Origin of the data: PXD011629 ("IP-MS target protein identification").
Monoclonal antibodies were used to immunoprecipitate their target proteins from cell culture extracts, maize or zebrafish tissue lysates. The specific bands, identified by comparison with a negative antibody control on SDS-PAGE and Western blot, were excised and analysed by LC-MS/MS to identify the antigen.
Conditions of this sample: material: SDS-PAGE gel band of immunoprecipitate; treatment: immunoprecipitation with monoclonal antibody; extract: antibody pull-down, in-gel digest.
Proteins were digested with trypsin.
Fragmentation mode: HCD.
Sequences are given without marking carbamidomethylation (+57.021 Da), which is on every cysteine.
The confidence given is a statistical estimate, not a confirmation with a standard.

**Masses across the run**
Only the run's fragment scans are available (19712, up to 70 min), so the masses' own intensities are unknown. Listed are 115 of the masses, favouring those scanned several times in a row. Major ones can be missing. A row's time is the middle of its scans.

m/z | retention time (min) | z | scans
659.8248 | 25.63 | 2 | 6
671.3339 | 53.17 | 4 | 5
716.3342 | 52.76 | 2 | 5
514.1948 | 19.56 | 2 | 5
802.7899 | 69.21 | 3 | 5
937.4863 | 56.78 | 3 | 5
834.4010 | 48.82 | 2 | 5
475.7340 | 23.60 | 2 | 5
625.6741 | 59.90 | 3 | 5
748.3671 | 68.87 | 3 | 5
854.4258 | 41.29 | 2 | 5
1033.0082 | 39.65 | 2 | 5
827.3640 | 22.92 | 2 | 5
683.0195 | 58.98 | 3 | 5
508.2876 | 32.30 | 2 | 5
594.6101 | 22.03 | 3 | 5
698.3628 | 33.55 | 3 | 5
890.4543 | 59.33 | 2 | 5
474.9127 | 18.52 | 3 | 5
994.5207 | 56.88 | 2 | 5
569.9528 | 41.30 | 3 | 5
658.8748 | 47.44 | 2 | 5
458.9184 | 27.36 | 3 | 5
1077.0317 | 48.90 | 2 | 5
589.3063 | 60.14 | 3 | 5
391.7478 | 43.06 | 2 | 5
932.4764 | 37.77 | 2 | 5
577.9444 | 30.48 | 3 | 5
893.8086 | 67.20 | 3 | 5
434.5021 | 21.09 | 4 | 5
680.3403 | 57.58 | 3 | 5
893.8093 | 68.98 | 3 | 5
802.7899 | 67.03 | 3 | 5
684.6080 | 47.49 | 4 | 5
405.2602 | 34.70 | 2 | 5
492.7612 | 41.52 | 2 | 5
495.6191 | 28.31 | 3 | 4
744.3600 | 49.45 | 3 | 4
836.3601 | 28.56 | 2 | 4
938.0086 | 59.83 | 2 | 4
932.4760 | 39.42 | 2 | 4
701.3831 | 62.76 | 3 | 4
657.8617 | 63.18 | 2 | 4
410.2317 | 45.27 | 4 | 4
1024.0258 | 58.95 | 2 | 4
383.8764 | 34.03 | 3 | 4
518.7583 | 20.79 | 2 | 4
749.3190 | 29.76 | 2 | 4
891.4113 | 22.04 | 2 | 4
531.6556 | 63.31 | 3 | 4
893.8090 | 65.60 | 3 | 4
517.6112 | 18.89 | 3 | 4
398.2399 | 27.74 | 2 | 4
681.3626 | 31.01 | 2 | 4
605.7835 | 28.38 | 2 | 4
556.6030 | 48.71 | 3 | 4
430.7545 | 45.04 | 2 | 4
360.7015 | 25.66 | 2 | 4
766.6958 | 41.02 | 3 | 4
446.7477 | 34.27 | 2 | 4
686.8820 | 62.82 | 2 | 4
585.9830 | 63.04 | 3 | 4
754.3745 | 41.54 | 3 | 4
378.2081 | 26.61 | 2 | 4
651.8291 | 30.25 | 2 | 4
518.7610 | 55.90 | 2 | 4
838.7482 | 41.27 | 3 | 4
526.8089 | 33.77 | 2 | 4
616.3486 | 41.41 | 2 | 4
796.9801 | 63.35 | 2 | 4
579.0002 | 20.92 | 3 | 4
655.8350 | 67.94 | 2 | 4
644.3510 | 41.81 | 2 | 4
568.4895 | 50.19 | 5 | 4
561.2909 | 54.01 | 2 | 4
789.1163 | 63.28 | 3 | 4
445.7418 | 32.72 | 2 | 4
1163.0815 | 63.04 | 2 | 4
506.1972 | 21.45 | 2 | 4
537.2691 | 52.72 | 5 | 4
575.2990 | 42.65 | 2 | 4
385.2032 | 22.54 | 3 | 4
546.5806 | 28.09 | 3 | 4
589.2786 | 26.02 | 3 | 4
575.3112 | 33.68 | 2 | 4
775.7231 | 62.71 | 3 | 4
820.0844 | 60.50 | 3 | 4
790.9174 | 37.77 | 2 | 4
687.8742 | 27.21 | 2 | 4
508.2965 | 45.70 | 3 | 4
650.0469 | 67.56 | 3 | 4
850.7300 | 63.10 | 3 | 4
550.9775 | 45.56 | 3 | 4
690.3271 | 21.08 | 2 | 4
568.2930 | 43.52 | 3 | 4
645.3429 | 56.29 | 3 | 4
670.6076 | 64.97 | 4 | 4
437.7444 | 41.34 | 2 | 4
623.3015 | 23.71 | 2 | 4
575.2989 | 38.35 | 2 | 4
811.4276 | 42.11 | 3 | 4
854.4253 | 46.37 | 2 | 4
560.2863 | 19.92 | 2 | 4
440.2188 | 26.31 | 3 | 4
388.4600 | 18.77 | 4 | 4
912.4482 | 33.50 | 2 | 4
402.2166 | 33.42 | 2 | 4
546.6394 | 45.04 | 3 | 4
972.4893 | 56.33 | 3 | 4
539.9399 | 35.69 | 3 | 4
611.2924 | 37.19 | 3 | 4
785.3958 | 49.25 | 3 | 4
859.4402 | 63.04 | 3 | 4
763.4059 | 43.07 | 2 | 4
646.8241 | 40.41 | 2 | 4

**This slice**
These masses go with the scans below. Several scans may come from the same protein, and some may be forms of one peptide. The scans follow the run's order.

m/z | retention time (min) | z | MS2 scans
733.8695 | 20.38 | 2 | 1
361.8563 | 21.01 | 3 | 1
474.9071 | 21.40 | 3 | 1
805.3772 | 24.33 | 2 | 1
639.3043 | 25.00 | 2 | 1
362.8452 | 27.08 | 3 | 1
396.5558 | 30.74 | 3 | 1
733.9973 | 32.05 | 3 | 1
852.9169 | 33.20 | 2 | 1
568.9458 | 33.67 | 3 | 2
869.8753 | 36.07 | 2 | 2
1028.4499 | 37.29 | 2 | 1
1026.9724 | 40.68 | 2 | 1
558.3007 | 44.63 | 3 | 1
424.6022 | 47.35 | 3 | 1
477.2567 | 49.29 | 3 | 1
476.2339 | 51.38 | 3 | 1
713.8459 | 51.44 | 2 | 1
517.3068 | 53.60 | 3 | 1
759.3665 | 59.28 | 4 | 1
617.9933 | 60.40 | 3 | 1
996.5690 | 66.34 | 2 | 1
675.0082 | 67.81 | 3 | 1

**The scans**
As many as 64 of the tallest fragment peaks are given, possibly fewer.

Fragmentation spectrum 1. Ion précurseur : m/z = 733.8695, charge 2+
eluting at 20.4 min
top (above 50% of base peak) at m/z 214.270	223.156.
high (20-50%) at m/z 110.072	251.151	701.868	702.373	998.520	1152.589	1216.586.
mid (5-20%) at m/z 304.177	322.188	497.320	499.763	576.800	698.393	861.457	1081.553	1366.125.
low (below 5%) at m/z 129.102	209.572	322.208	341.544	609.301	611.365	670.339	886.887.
Top hit: HIAM(ox)HYSNPRPK [confident, 99%]
Protein: RNA-binding protein 5 (RBM5, P52756, Homo sapiens)
Fragment annotation:
m/z 110.072: imm H
m/z 129.102: y1-H2O
m/z 223.156: a2
m/z 251.151: b2
m/z 304.177: b3-H2O
m/z 322.188: b3
m/z 497.320: y4
m/z 499.763: y8++
m/z 611.365: y5
m/z 698.393: y6
m/z 701.868: precursor-CH4SO++
m/z 702.373: precursor-CH4SO++ M+1
m/z 861.457: y7
m/z 998.520: y8
m/z 1081.553: y9-CH4SO
m/z 1152.589: y10-CH4SO
m/z 1216.586: y10

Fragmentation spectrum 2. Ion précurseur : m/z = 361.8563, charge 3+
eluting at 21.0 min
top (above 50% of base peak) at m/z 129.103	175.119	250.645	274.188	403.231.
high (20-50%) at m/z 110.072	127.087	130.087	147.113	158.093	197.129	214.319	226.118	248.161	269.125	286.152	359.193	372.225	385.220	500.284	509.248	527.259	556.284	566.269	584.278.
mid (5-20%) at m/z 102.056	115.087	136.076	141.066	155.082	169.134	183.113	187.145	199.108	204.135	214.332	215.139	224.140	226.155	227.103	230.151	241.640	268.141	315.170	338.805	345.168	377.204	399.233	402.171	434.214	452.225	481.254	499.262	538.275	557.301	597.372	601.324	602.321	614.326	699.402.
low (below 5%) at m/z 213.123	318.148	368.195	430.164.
Top hit: ERPSGGPEVR [confident, 99%]
Protein: Folylpolyglutamate synthase, mitochondrial (FPGS, Q05932, Homo sapiens)
Fragment annotation:
m/z 102.056: a1
m/z 127.087: int(GP-CO)
m/z 155.082: int(GP)
m/z 158.093: y1-NH3
m/z 175.119: y1
m/z 199.108: int(PE-CO)
m/z 227.103: int(PE)
m/z 241.640: y4-H2O++
m/z 250.645: y4++
m/z 268.141: b2-H2O
m/z 269.125: b2-NH3
m/z 274.188: y2
m/z 286.152: b2
m/z 385.220: y3-H2O
m/z 403.231: y3
m/z 452.225: b4-H2O
m/z 499.262: a5
m/z 500.284: y4
m/z 509.248: b5-H2O
m/z 527.259: b5
m/z 556.284: a6
m/z 557.301: y5
m/z 566.269: b6-H2O
m/z 584.278: b6
m/z 614.326: y6

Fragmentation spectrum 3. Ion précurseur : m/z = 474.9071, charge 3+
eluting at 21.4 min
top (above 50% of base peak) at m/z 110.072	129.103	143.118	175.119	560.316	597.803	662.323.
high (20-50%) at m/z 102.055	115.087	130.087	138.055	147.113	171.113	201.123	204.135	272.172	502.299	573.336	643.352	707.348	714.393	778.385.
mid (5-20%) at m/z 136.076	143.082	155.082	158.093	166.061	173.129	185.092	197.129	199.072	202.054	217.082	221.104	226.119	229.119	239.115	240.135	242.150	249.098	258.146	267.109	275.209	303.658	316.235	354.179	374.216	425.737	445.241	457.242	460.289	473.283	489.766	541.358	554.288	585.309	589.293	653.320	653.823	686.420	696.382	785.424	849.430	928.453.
Top hit: VESEQHGDRLPR [confident, 99%]
Protein: DnaJ homolog subfamily C member 13 (DNAJC13, O75165, Homo sapiens)
Fragment annotation:
m/z 102.055: imm E
m/z 110.072: imm H
m/z 158.093: y1-NH3
m/z 175.119: y1
m/z 201.123: a2
m/z 229.119: b2
m/z 272.172: y2
m/z 425.737: y7++
m/z 489.766: y8++
m/z 541.358: y4
m/z 554.288: y9++
m/z 589.293: y10-NH3++
m/z 597.803: y10++
m/z 653.320: y11-H2O++
m/z 653.823: y11-H2O++ M+1
m/z 662.323: y11++
m/z 696.382: y6-NH3

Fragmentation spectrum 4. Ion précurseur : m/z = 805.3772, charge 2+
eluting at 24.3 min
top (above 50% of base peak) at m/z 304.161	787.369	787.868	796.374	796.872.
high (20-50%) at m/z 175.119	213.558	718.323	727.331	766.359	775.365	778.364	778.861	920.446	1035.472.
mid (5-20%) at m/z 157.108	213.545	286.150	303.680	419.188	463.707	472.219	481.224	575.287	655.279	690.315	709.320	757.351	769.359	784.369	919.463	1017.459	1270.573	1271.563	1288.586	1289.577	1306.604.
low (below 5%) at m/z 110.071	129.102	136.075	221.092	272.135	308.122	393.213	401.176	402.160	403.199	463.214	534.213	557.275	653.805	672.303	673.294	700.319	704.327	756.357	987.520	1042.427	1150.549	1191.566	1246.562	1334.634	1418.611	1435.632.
Top hit: YGSIIDRDDRDER [probable, 90%]
Protein: RNA-binding protein 5 (RBM5, P52756, Homo sapiens)
Fragment annotation:
m/z 136.075: imm Y
m/z 157.108: y1-H2O
m/z 175.119: y1
m/z 221.092: b2
m/z 272.135: int(DR)
m/z 286.150: y2-H2O
m/z 304.161: y2
m/z 308.122: b3
m/z 401.176: y3-H2O
m/z 402.160: y3-NH3
m/z 403.199: b4-H2O
m/z 419.188: y3
m/z 472.219: y7-H2O++
m/z 481.224: y7++
m/z 557.275: y4-H2O
m/z 575.287: y4
m/z 653.805: b11++
m/z 672.303: y5-H2O
m/z 673.294: y5-NH3
m/z 690.315: y5
m/z 709.320: b12-H2O++
m/z 718.323: b12++
m/z 796.374: precursor-H2O++
m/z 796.872: precursor-NH3++
m/z 920.446: b8
m/z 1017.459: b9-H2O
m/z 1035.472: b9
m/z 1191.566: b10
m/z 1288.586: b11-H2O
m/z 1289.577: b11-NH3
m/z 1306.604: b11
m/z 1418.611: b12-NH3
m/z 1435.632: b12

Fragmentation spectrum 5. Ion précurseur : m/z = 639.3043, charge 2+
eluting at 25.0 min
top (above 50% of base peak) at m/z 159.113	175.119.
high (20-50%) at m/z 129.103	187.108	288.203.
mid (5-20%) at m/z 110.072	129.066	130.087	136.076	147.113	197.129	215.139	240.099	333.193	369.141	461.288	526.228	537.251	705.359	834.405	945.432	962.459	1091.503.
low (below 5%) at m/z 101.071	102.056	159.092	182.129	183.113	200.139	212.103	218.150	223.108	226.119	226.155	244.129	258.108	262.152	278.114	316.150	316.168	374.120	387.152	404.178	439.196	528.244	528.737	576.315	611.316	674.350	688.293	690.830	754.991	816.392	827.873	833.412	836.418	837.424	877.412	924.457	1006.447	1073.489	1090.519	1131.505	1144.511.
Top hit: not identified

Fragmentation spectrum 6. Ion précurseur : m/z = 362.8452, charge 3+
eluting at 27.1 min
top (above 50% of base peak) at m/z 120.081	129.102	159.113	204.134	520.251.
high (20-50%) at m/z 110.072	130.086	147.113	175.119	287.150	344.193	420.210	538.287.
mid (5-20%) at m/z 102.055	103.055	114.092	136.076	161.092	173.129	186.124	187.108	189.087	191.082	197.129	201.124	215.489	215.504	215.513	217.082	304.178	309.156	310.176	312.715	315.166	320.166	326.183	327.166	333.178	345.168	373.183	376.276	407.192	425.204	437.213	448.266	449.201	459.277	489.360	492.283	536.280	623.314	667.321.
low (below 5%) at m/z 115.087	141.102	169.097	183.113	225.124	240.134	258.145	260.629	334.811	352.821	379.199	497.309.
Top hit: FRTDFSEGK [confident, 99%]
Protein: DnaJ homolog subfamily C member 13 (DNAJC13, O75165, Homo sapiens)
Fragment annotation:
m/z 102.055: imm E
m/z 120.081: imm F
m/z 129.102: y1-H2O
m/z 130.086: y1-NH3
m/z 147.113: y1
m/z 186.124: y2-H2O
m/z 187.108: y2-NH3
m/z 189.087: int(TD-CO)
m/z 204.134: y2
m/z 217.082: int(TD)
m/z 260.629: b4++
m/z 287.150: b2-NH3
m/z 304.178: b2
m/z 315.166: y3-H2O
m/z 333.178: y3
m/z 373.183: int(RTD)
m/z 420.210: y4
m/z 520.251: b4
m/z 667.321: b5

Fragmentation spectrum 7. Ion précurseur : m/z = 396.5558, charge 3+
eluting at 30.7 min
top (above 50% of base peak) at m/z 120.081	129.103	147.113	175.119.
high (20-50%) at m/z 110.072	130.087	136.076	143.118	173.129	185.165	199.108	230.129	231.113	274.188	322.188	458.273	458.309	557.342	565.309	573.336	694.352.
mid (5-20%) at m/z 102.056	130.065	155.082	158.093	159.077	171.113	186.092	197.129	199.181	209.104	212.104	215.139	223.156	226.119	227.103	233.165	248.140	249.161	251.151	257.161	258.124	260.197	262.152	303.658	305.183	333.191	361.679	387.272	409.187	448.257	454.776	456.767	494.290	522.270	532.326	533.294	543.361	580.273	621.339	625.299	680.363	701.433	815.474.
Top hit: QFPNKDALVR [confident, 99%]
Protein: RNA-binding protein 5 (RBM5, P52756, Homo sapiens)
Fragment annotation:
m/z 120.081: imm F
m/z 158.093: y1-NH3
m/z 175.119: y1
m/z 248.140: a2
m/z 257.161: y2-NH3
m/z 258.124: b2-H2O
m/z 274.188: y2
m/z 387.272: y3
m/z 448.257: y8-NH3++
m/z 456.767: y8++
m/z 458.309: y4
m/z 573.336: y5
m/z 701.433: y6
m/z 815.474: y7

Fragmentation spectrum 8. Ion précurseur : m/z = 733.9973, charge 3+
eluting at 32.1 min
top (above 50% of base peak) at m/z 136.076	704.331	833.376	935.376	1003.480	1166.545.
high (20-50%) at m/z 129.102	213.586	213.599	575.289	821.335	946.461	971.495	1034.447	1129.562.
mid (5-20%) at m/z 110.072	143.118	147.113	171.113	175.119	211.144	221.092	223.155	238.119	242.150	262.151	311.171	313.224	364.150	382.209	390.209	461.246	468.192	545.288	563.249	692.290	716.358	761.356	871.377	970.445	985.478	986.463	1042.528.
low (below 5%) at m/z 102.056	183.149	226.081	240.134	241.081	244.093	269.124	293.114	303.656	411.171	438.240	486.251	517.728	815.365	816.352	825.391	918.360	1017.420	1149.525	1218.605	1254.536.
Top hit: KM(ox)ATDEENVYGLEENAQSR [confident, 99%]
Protein: GTPase IMAP family member 1 (GIMAP1, Q8WWP7, Homo sapiens)
Fragment annotation:
m/z 102.056: imm E
m/z 136.076: imm Y
m/z 143.118: int(GL-CO)
m/z 171.113: int(GL)
m/z 175.119: y1
m/z 221.092: int(YG)
m/z 226.081: int(EN-H2O)
m/z 244.093: int(EN)
m/z 262.151: y2
m/z 390.209: y3
m/z 411.171: b7++
m/z 461.246: y4
m/z 468.192: b8++
m/z 517.728: b9++
m/z 563.249: b5
m/z 575.289: y5
m/z 692.290: b6
m/z 704.331: y6
m/z 815.365: y7-H2O
m/z 816.352: y7-NH3
m/z 821.335: b7
m/z 833.376: y7
m/z 871.377: b8-CH4SO
m/z 935.376: b8
m/z 946.461: y8
m/z 970.445: b9-CH4SO
m/z 985.478: y9-H2O
m/z 1003.480: y9
m/z 1017.420: b9-NH3
m/z 1034.447: b9
m/z 1149.525: y10-NH3
m/z 1166.545: y10
m/z 1254.536: b11

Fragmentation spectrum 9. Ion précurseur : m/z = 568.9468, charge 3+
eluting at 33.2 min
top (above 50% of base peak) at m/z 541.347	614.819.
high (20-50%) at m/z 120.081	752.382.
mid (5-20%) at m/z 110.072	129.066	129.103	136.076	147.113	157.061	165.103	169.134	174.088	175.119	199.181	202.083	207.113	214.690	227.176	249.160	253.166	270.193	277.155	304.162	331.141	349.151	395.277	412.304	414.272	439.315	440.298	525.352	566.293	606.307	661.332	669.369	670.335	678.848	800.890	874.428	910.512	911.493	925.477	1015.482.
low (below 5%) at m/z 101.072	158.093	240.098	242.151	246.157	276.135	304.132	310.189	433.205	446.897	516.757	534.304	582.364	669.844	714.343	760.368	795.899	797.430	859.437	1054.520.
Top hit: NSFQPVNSLREEER [confident, 99%]
Protein: RNA-binding protein 5 (RBM5, P52756, Homo sapiens)
Fragment annotation:
m/z 101.072: imm Q
m/z 120.081: imm F
m/z 158.093: y1-NH3
m/z 174.088: a2
m/z 175.119: y1
m/z 202.083: b2
m/z 270.193: int(LR)
m/z 276.135: int(FQ)
m/z 304.162: y2
m/z 331.141: b3-H2O
m/z 349.151: b3
m/z 433.205: y3
m/z 516.757: y8++
m/z 566.293: y9++
m/z 606.307: y10-NH3++
m/z 614.819: y10++
m/z 669.844: y11-H2O++
m/z 670.335: y11-NH3++
m/z 678.848: y11++
m/z 752.382: y12++
m/z 795.899: y13++
m/z 1015.482: y8-NH3

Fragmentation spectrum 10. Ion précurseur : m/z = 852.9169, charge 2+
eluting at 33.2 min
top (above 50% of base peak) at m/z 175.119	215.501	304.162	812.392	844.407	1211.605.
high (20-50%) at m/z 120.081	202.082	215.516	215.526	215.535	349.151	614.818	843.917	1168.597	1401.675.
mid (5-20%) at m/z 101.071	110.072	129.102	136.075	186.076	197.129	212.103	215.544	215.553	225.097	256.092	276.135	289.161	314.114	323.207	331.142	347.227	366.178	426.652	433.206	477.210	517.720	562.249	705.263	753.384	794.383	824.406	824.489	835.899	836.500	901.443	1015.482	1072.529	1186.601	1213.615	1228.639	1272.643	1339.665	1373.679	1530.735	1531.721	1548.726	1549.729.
Same neutral mass as scan 9, at another charge and at about the same time. The peaks in common include that scan's b2, b3, y1, y2, y3 and y10++.
Top hit: NSFQPVNSLREEER [confident, 99%]
Protein: RNA-binding protein 5 (RBM5, P52756, Homo sapiens)
Fragment annotation:
m/z 101.071: imm Q
m/z 120.081: imm F
m/z 175.119: y1
m/z 197.129: int(PV)
m/z 202.082: b2
m/z 276.135: int(FQ)
m/z 304.162: y2
m/z 331.142: b3-H2O
m/z 349.151: b3
m/z 433.206: y3
m/z 477.210: b4
m/z 562.249: y4
m/z 614.818: y10++
m/z 843.917: precursor-H2O++
m/z 844.407: precursor-NH3++
m/z 901.443: y7-NH3
m/z 1015.482: y8-NH3
m/z 1211.605: y10-NH3
m/z 1228.639: y10
m/z 1272.643: b11
m/z 1339.665: y11-NH3
m/z 1373.679: a12
m/z 1401.675: b12
m/z 1530.735: b13

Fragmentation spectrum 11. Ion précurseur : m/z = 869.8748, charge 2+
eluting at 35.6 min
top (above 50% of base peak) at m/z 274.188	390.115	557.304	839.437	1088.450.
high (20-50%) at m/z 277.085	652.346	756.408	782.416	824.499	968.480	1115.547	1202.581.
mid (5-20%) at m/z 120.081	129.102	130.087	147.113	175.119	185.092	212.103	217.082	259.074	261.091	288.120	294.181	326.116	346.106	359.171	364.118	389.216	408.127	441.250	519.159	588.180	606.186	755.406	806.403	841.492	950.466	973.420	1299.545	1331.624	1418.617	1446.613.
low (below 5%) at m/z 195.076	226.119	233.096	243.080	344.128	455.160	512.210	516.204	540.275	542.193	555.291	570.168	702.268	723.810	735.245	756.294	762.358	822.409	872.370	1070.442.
Top hit: EMM(ox)ESFEGPQPADVR [possible, 50%] or EM(ox)MESFEGPQPADVR [possible, 45%]
The site of the modification is ambiguous.
Protein: RNA-binding protein 5 (RBM5, P52756, Homo sapiens)
Fragment annotation (first sequence):
m/z 120.081: imm F
m/z 175.119: y1
m/z 217.082: int(ES)
m/z 226.119: int(PQ)
m/z 233.096: a2
m/z 243.080: b2-H2O
m/z 259.074: int(M(ox)E-H2O)
m/z 261.091: b2
m/z 274.188: y2
m/z 277.085: int(M(ox)E)
m/z 344.128: b3-CH4SO
m/z 346.106: int(M(ox)ES-H2O)
m/z 364.118: int(M(ox)ES)
m/z 389.216: y3
m/z 390.115: b3-H2O
m/z 408.127: b3
m/z 519.159: b4-H2O
m/z 540.275: y5-NH3
m/z 557.304: y5
m/z 606.186: b5-H2O
m/z 782.416: y7
m/z 822.409: y8-NH3
m/z 839.437: y8
m/z 950.466: y9-H2O
m/z 968.480: y9
m/z 1115.547: y10
m/z 1202.581: y11
m/z 1331.624: y12

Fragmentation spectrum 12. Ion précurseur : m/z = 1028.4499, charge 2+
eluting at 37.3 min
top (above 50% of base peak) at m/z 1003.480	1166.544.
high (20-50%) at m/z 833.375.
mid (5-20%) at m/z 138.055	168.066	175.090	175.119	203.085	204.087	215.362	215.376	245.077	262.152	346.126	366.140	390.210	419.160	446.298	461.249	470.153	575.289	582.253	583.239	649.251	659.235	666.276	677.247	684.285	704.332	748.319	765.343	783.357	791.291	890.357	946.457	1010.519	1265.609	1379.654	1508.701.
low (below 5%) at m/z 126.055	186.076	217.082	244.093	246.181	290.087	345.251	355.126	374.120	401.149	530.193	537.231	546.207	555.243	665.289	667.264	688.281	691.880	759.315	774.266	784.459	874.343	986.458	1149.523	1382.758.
Compared with scan 8, the neutral mass is about 144.08 Da lighter. Recurring here: scan 8's y3, y4, y5, y6, y7, y8, y9 and y10. Moved by the same mass: scan 8's b5 to 419.160 (b4 here), b7 to 677.247 (b6 here), b8 to 791.291 (b7 here), b9 to 890.357 (b8 here).
Top hit: MATDEENVYGLEENAQSR [confident, 99%]
Protein: GTPase IMAP family member 1 (GIMAP1, Q8WWP7, Homo sapiens)
Fragment annotation:
m/z 175.090: a2
m/z 175.119: y1
m/z 203.085: b2
m/z 217.082: int(TD)
m/z 244.093: int(EN)
m/z 245.077: int(DE)
m/z 262.152: y2
m/z 346.126: int(TDE)
m/z 374.120: int(DEE)
m/z 390.210: y3
m/z 401.149: b4-H2O
m/z 419.160: b4
m/z 461.249: y4
m/z 530.193: b5-H2O
m/z 575.289: y5
m/z 649.251: a6
m/z 659.235: b6-H2O
m/z 677.247: b6
m/z 704.332: y6
m/z 774.266: b7-NH3
m/z 791.291: b7
m/z 833.375: y7
m/z 890.357: b8
m/z 946.457: y8
m/z 986.458: y9-NH3
m/z 1003.480: y9
m/z 1149.523: y10-NH3
m/z 1166.544: y10
m/z 1265.609: y11
m/z 1379.654: y12
m/z 1508.701: y13

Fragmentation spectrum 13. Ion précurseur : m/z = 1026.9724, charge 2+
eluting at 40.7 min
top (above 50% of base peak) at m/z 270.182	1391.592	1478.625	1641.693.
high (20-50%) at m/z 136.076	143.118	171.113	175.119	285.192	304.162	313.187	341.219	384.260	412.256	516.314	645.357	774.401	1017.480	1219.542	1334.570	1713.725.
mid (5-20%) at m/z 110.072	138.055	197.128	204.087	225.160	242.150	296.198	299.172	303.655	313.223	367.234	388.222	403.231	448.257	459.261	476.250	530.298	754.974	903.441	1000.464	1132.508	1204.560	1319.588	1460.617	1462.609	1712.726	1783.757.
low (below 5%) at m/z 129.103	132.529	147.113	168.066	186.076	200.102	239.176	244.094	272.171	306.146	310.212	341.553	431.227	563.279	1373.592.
Top hit: GLVAAYSGDSDNEEELVER [confident, 99%]
Protein: RNA-binding protein 5 (RBM5, P52756, Homo sapiens)
Fragment annotation:
m/z 136.076: imm Y
m/z 143.118: a2
m/z 171.113: b2
m/z 175.119: y1
m/z 242.150: int(VAA)
m/z 244.094: int(NE)
m/z 270.182: b3
m/z 304.162: y2
m/z 306.146: int(AAY)
m/z 313.223: a4
m/z 341.219: b4
m/z 384.260: a5
m/z 403.231: y3
m/z 412.256: b5
m/z 516.314: y4
m/z 645.357: y5
m/z 774.401: y6
m/z 903.441: y7
m/z 1000.464: y8-NH3
m/z 1017.480: y8
m/z 1132.508: y9
m/z 1219.542: y10
m/z 1334.570: y11
m/z 1373.592: y12-H2O
m/z 1391.592: y12
m/z 1460.617: y13-H2O
m/z 1478.625: y13
m/z 1641.693: y14
m/z 1712.726: y15
m/z 1713.725: y15 M+1
m/z 1783.757: y16

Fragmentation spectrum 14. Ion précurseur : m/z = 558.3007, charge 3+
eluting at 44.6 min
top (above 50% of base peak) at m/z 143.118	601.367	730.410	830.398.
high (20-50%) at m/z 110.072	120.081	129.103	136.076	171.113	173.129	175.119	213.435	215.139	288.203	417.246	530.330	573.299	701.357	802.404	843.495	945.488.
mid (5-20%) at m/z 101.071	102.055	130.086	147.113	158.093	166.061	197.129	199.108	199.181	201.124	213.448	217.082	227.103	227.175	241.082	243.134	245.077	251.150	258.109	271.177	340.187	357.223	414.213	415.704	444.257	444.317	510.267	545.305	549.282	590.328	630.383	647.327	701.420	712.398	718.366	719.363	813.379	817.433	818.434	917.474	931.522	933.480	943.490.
Top hit: SRLSEQELEALELR [confident, 99%]
Protein: RNA-binding protein 5 (RBM5, P52756, Homo sapiens)
Fragment annotation:
m/z 101.071: imm Q
m/z 102.055: imm E
m/z 158.093: y1-NH3
m/z 173.129: int(LS-CO)
m/z 175.119: y1
m/z 201.124: int(LS)
m/z 215.139: int(EL-CO)
m/z 217.082: int(SE)
m/z 243.134: int(EL)
m/z 258.109: int(EQ)
m/z 271.177: y2-NH3
m/z 288.203: y2
m/z 357.223: b3
m/z 415.704: b7++
m/z 417.246: y3
m/z 444.257: b4
m/z 530.330: y4
m/z 545.305: a5
m/z 573.299: b5
m/z 601.367: y5
m/z 701.357: b6
m/z 712.398: y6-H2O
m/z 730.410: y6
m/z 802.404: a7
m/z 813.379: b7-NH3
m/z 830.398: b7
m/z 843.495: y7
m/z 943.490: b8

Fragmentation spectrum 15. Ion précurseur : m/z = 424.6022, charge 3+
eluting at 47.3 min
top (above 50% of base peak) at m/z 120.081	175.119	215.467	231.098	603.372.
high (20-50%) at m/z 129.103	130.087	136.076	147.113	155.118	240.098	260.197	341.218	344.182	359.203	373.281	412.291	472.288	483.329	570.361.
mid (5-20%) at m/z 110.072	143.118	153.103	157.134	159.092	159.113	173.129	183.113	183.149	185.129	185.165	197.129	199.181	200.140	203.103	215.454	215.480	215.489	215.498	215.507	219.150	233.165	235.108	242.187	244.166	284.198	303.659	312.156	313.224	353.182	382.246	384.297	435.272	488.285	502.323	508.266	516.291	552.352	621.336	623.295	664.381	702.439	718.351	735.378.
Top hit: KLAVASVTEILK [confident, 99%]
Protein: DnaJ homolog subfamily C member 13 (DNAJC13, O75165, Homo sapiens)
Fragment annotation:
m/z 129.103: y1-H2O
m/z 130.087: y1-NH3
m/z 147.113: y1
m/z 233.165: b5-H2O++
m/z 242.187: b2
m/z 260.197: y2
m/z 284.198: int(LAV)
m/z 313.224: b3
m/z 344.182: int(TEI)
m/z 373.281: y3
m/z 384.297: a4
m/z 412.291: b4
m/z 483.329: b5
m/z 502.323: y4
m/z 552.352: b6-H2O
m/z 570.361: b6
m/z 603.372: y5
m/z 702.439: y6

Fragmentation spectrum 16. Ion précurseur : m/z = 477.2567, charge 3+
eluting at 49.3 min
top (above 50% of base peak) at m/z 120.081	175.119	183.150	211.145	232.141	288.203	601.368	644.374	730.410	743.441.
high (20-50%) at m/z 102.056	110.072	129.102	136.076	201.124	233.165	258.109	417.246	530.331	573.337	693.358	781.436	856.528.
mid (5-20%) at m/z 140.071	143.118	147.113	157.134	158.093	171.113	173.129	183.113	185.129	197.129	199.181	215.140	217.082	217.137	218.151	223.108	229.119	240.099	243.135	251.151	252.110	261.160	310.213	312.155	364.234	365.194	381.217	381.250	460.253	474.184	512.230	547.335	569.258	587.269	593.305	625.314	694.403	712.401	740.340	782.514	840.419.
Compared with scan 14, this peptide measures about 243.13 Da lighter. Recurring here: scan 14's y1, y2, y3, y4, y5 and y6. Shifted by that mass: that scan's b4 to 201.124 (b2 here), b7 to 587.269 (b5 here).
Top hit: LSEQELEALELR [confident, 99%]
Protein: RNA-binding protein 5 (RBM5, P52756, Homo sapiens)
Fragment annotation:
m/z 102.056: imm E
m/z 158.093: y1-NH3
m/z 173.129: a2
m/z 175.119: y1
m/z 183.113: b2-H2O
m/z 201.124: b2
m/z 288.203: y2
m/z 312.155: b3-H2O
m/z 417.246: y3
m/z 474.184: int(SEQE)
m/z 530.331: y4
m/z 569.258: b5-H2O
m/z 587.269: b5
m/z 601.368: y5
m/z 712.401: y6-H2O
m/z 730.410: y6

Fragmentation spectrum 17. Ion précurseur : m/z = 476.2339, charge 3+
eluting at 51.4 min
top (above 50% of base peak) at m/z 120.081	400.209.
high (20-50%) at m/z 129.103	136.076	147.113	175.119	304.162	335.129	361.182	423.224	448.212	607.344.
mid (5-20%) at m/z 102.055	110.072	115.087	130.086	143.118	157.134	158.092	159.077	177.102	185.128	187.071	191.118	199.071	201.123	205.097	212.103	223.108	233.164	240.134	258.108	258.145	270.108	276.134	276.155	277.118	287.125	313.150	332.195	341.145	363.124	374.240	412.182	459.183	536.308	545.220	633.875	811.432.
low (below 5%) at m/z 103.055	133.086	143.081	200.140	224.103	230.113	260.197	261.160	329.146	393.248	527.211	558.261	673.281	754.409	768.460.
Top hit: ESAAADAGFALFEK [confident, 99%]
Protein: RNA-binding protein 5 (RBM5, P52756, Homo sapiens)
Fragment annotation:
m/z 102.055: a1
m/z 120.081: imm F
m/z 129.103: y1-H2O
m/z 130.086: y1-NH3
m/z 147.113: y1
m/z 199.071: b2-H2O
m/z 212.103: int(SAA-H2O)
m/z 230.113: int(SAA)
m/z 258.108: int(AAD)
m/z 258.145: y2-H2O
m/z 270.108: b3-H2O
m/z 276.134: int(AGF)
m/z 276.155: y2
m/z 329.146: int(AAAD)
m/z 332.195: int(FAL)
m/z 341.145: b4-H2O
m/z 412.182: b5-H2O
m/z 423.224: y3
m/z 527.211: b6-H2O
m/z 536.308: y4
m/z 545.220: b6
m/z 607.344: y5
m/z 673.281: b8
m/z 754.409: y6
m/z 811.432: y7

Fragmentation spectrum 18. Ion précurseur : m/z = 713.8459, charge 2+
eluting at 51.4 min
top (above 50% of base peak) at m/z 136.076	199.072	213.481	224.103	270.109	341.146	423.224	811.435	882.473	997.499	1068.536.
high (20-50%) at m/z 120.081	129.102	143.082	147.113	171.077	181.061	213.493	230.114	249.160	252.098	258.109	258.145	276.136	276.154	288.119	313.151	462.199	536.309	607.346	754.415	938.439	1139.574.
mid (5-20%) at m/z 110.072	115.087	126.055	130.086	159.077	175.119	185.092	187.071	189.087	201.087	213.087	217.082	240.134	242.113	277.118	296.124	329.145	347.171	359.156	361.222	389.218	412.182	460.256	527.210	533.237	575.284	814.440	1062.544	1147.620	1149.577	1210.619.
The same neutral mass as scan 17, in a different charge state and at about the same time. Shared peaks include that scan's y1, y2, y3, y4, y5, y6 and y7.
Top hit: ESAAADAGFALFEK [confident, 99%]
Protein: RNA-binding protein 5 (RBM5, P52756, Homo sapiens)
Fragment annotation:
m/z 115.087: int(AA-CO)
m/z 120.081: imm F
m/z 129.102: y1-H2O
m/z 130.086: y1-NH3
m/z 143.082: int(AA)
m/z 147.113: y1
m/z 159.077: int(SA)
m/z 187.071: int(AD)
m/z 189.087: a2
m/z 199.072: b2-H2O
m/z 217.082: b2
m/z 230.114: int(SAA)
m/z 258.109: int(AAD)
m/z 258.145: y2-H2O
m/z 270.109: b3-H2O
m/z 276.136: int(AGF)
m/z 276.154: y2
m/z 277.118: int(FE)
m/z 288.119: b3
m/z 329.145: int(AAAD)
m/z 341.146: b4-H2O
m/z 347.171: int(AGFA)
m/z 359.156: b4
m/z 389.218: int(GFAL)
m/z 412.182: b5-H2O
m/z 423.224: y3
m/z 527.210: b6-H2O
m/z 536.309: y4
m/z 607.346: y5
m/z 754.415: y6
m/z 811.435: y7
m/z 882.473: y8
m/z 997.499: y9
m/z 1068.536: y10
m/z 1139.574: y11
m/z 1210.619: y12

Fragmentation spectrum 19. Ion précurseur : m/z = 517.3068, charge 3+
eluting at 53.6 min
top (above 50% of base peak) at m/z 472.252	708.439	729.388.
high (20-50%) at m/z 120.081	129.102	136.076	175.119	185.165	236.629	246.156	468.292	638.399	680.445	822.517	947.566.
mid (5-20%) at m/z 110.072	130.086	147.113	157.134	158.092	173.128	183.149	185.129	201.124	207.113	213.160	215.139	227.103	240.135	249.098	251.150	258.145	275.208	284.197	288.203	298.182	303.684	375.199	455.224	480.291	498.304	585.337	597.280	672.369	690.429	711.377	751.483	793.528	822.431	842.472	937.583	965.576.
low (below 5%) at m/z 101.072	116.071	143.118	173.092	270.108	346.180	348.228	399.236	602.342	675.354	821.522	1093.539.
Top hit: ELRVPLIGSLPEAR [confident, 99%]
Protein: Glutaminyl-peptide cyclotransferase-like protein (QPCTL, Q9NXS2, Homo sapiens)
Fragment annotation:
m/z 158.092: y1-NH3
m/z 173.128: int(SL-CO)
m/z 175.119: y1
m/z 201.124: int(SL)
m/z 215.139: a2
m/z 227.103: int(PE)
m/z 236.629: y4++
m/z 240.135: int(IGS-H2O)
m/z 246.156: y2
m/z 258.145: int(IGS)
m/z 298.182: b5++
m/z 375.199: y3
m/z 399.236: b3
m/z 455.224: y4-NH3
m/z 472.252: y4
m/z 480.291: b4-H2O
m/z 498.304: b4
m/z 585.337: y5
m/z 672.369: y6
m/z 680.445: a6
m/z 690.429: b6-H2O
m/z 708.439: b6
m/z 711.377: y7-H2O
m/z 729.388: y7
m/z 793.528: a7
m/z 821.522: b7
m/z 842.472: y8
m/z 937.583: a9
m/z 947.566: b9-H2O
m/z 965.576: b9
Apparently also in the isolation window: VIALGLPVPR (2+, m/z 517.84): b2 213.160, b3 284.197, y4 468.292, y6 638.399, y7 751.483, y8 822.517

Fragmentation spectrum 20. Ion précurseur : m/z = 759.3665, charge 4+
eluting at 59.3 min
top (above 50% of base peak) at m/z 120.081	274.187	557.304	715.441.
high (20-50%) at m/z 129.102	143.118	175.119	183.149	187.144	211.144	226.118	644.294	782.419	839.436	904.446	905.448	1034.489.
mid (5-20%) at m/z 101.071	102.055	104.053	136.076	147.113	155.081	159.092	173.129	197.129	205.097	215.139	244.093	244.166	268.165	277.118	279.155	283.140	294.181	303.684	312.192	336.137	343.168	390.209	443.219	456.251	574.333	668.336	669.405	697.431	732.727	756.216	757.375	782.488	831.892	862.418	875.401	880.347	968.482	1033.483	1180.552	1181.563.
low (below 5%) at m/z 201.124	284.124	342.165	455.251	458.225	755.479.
Top hit: GLPITITESDIREMM(ox)ESFEGPQPADVR [possible, 45%] or GLPITITESDIREM(ox)MESFEGPQPADVR [possible, 45%]
The site of the modification is ambiguous.
Protein: RNA-binding protein 5 (RBM5, P52756, Homo sapiens)
Fragment annotation (first sequence):
m/z 101.071: imm Q
m/z 102.055: imm E
m/z 104.053: imm M
m/z 120.081: imm F
m/z 143.118: a2
m/z 175.119: y1
m/z 268.165: b3
m/z 274.187: y2
m/z 279.155: y5++
m/z 283.140: int(GPQ)
m/z 284.124: int(EGP)
m/z 294.181: int(PIT-H2O)
m/z 312.192: int(PIT)
m/z 557.304: y5
m/z 668.336: y6-NH3
m/z 782.419: y7
m/z 839.436: y8
m/z 968.482: y9

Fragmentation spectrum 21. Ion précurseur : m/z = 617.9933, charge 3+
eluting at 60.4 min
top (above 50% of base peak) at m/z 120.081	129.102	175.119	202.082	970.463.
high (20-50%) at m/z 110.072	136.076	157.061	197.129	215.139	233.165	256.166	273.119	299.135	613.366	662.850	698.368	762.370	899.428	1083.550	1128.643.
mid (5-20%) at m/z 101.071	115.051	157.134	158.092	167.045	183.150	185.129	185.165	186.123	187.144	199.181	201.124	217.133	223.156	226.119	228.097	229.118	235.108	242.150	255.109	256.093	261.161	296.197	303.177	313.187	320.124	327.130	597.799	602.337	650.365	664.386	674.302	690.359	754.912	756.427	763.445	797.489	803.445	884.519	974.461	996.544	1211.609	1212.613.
Top hit: SNAALALQLAHCWLQR [confident, 99%]
Protein: Folylpolyglutamate synthase, mitochondrial (FPGS, Q05932, Homo sapiens)
Fragment annotation:
m/z 101.071: imm Q
m/z 110.072: imm H
m/z 157.134: int(AL-CO)
m/z 158.092: y1-NH3
m/z 175.119: y1
m/z 185.129: int(AL)
m/z 202.082: b2
m/z 242.150: int(LQ)
m/z 255.109: b3-H2O
m/z 256.093: b3-NH3
m/z 256.166: int(AAL)
m/z 273.119: b3
m/z 303.177: y2
m/z 313.187: int(ALQ)
m/z 327.130: b4-NH3
m/z 597.799: y9-NH3++
m/z 602.337: y4
m/z 662.850: y10++
m/z 698.368: y11++
m/z 754.912: y12++
m/z 762.370: y5
m/z 899.428: y6
m/z 970.463: y7
m/z 1083.550: y8
m/z 1211.609: y9
m/z 1212.613: y9 M+1

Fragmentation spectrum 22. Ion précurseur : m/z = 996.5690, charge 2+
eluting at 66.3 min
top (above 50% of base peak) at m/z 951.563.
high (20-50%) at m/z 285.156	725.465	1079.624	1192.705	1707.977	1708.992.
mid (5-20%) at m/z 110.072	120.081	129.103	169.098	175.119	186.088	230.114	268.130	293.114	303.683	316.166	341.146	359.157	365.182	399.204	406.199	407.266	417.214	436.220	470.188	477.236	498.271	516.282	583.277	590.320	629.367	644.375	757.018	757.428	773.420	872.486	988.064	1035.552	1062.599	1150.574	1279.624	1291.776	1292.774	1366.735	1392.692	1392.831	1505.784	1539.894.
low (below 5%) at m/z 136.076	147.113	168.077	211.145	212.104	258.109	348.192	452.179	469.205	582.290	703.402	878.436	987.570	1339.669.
Top hit: QGVPAFTVLQPEGPLAVLR [confident, 99%]
Protein: Folylpolyglutamate synthase, mitochondrial (FPGS, Q05932, Homo sapiens)
Fragment annotation:
m/z 120.081: imm F
m/z 168.077: b2-H2O
m/z 169.098: int(PA)
m/z 175.119: y1
m/z 186.088: b2
m/z 211.145: int(PL)
m/z 268.130: b3-NH3
m/z 285.156: b3
m/z 316.166: int(PAF)
m/z 348.192: int(FTV)
m/z 365.182: b4-NH3
m/z 417.214: int(PAFT)
m/z 436.220: b5-NH3
m/z 516.282: int(PAFTV)
m/z 629.367: int(PAFTVL)
m/z 725.465: y7
m/z 951.563: y9
m/z 987.570: precursor-H2O++
m/z 988.064: precursor-NH3++
m/z 1062.599: y10-NH3
m/z 1079.624: y10
m/z 1192.705: y11
m/z 1291.776: y12
m/z 1292.774: y12 M+1
m/z 1392.831: y13
m/z 1539.894: y14
m/z 1707.977: y16
m/z 1708.992: y16 M+1
Apparently also in the isolation window: QETQLLEDYVEAIEGVR (2+, m/z 996.50): b2 258.109, b3 359.157, y6 644.375, y7 773.420, y8 872.486, y9 1035.552, y10 1150.574, y11 1279.624, y13 1505.784

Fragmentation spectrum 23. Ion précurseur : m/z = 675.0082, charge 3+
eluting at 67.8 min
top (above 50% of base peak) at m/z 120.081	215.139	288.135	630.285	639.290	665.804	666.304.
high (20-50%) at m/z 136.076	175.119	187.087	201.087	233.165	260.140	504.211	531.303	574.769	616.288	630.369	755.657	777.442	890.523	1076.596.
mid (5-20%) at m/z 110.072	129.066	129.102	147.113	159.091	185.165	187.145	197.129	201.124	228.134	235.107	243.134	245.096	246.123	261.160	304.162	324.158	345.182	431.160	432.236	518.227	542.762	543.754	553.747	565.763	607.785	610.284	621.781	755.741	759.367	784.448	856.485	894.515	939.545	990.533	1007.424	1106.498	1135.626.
Top hit: TWITNSPM(ox)ADLFVVWAR [confident, 99%]
Protein: Glutaryl-CoA dehydrogenase, mitochondrial (GCDH, Q92947, Homo sapiens)
Fragment annotation:
m/z 120.081: imm F
m/z 159.091: imm W
m/z 175.119: y1
m/z 260.140: a2
m/z 288.135: b2
m/z 431.160: int(PM(ox)AD)
m/z 432.236: y3
m/z 531.303: y4
m/z 630.369: y5
m/z 777.442: y6
m/z 890.523: y7
m/z 1076.596: y9

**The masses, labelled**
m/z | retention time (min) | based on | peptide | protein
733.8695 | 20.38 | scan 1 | HIAM(ox)HYSNPRPK | RBM5
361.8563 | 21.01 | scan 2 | ERPSGGPEVR | FPGS
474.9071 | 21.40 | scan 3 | VESEQHGDRLPR | DNAJC13
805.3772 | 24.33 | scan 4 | YGSIIDRDDRDER | RBM5
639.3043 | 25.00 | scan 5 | unlabelled | -
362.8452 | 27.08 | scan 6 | FRTDFSEGK | DNAJC13
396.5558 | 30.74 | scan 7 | QFPNKDALVR | RBM5
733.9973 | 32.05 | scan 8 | KM(ox)ATDEENVYGLEENAQSR | GIMAP1
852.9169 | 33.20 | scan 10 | NSFQPVNSLREEER | RBM5
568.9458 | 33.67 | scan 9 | NSFQPVNSLREEER | RBM5
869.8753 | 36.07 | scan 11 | EMM(ox)ESFEGPQPADVR (site uncertain) | RBM5
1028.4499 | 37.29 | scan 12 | MATDEENVYGLEENAQSR | GIMAP1
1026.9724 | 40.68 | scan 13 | GLVAAYSGDSDNEEELVER | RBM5
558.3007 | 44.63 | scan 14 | SRLSEQELEALELR | RBM5
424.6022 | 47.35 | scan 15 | KLAVASVTEILK | DNAJC13
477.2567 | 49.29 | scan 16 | LSEQELEALELR | RBM5
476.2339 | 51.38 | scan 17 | ESAAADAGFALFEK | RBM5
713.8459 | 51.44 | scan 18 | ESAAADAGFALFEK | RBM5
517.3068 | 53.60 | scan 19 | ELRVPLIGSLPEAR | QPCTL
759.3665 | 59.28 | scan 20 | GLPITITESDIREMM(ox)ESFEGPQPADVR (site uncertain) | RBM5
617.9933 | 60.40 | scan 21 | SNAALALQLAHCWLQR | FPGS
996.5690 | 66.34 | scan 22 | QGVPAFTVLQPEGPLAVLR | FPGS
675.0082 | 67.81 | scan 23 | TWITNSPM(ox)ADLFVVWAR | GCDH

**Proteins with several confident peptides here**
- Scans 1, 4, 7, 9, 10, 11, 13, 14, 16, 17, 18 and 20: 10 peptides of RNA-binding protein 5 (RBM5, P52756, Homo sapiens). These scans cover residues 16-28, 104-130, 170-181, 560-573, 575-588, 615-633, 655-664 and 682-695 of its 815 residues.
- Scans 2, 21 and 22: 3 peptides of Folylpolyglutamate synthase, mitochondrial (FPGS, Q05932, Homo sapiens). These scans cover residues 249-267, 304-319 and 400-409 of its 587 residues.
- Scans 3, 6 and 15: 3 peptides of DnaJ homolog subfamily C member 13 (DNAJC13, O75165, Homo sapiens). These scans cover residues 100-108, 1620-1631 and 1737-1748 of its 2243 residues.
- Scans 8 and 12: 2 peptides of GTPase IMAP family member 1 (GIMAP1, Q8WWP7, Homo sapiens). These scans cover residues 5-23 of its 306 residues.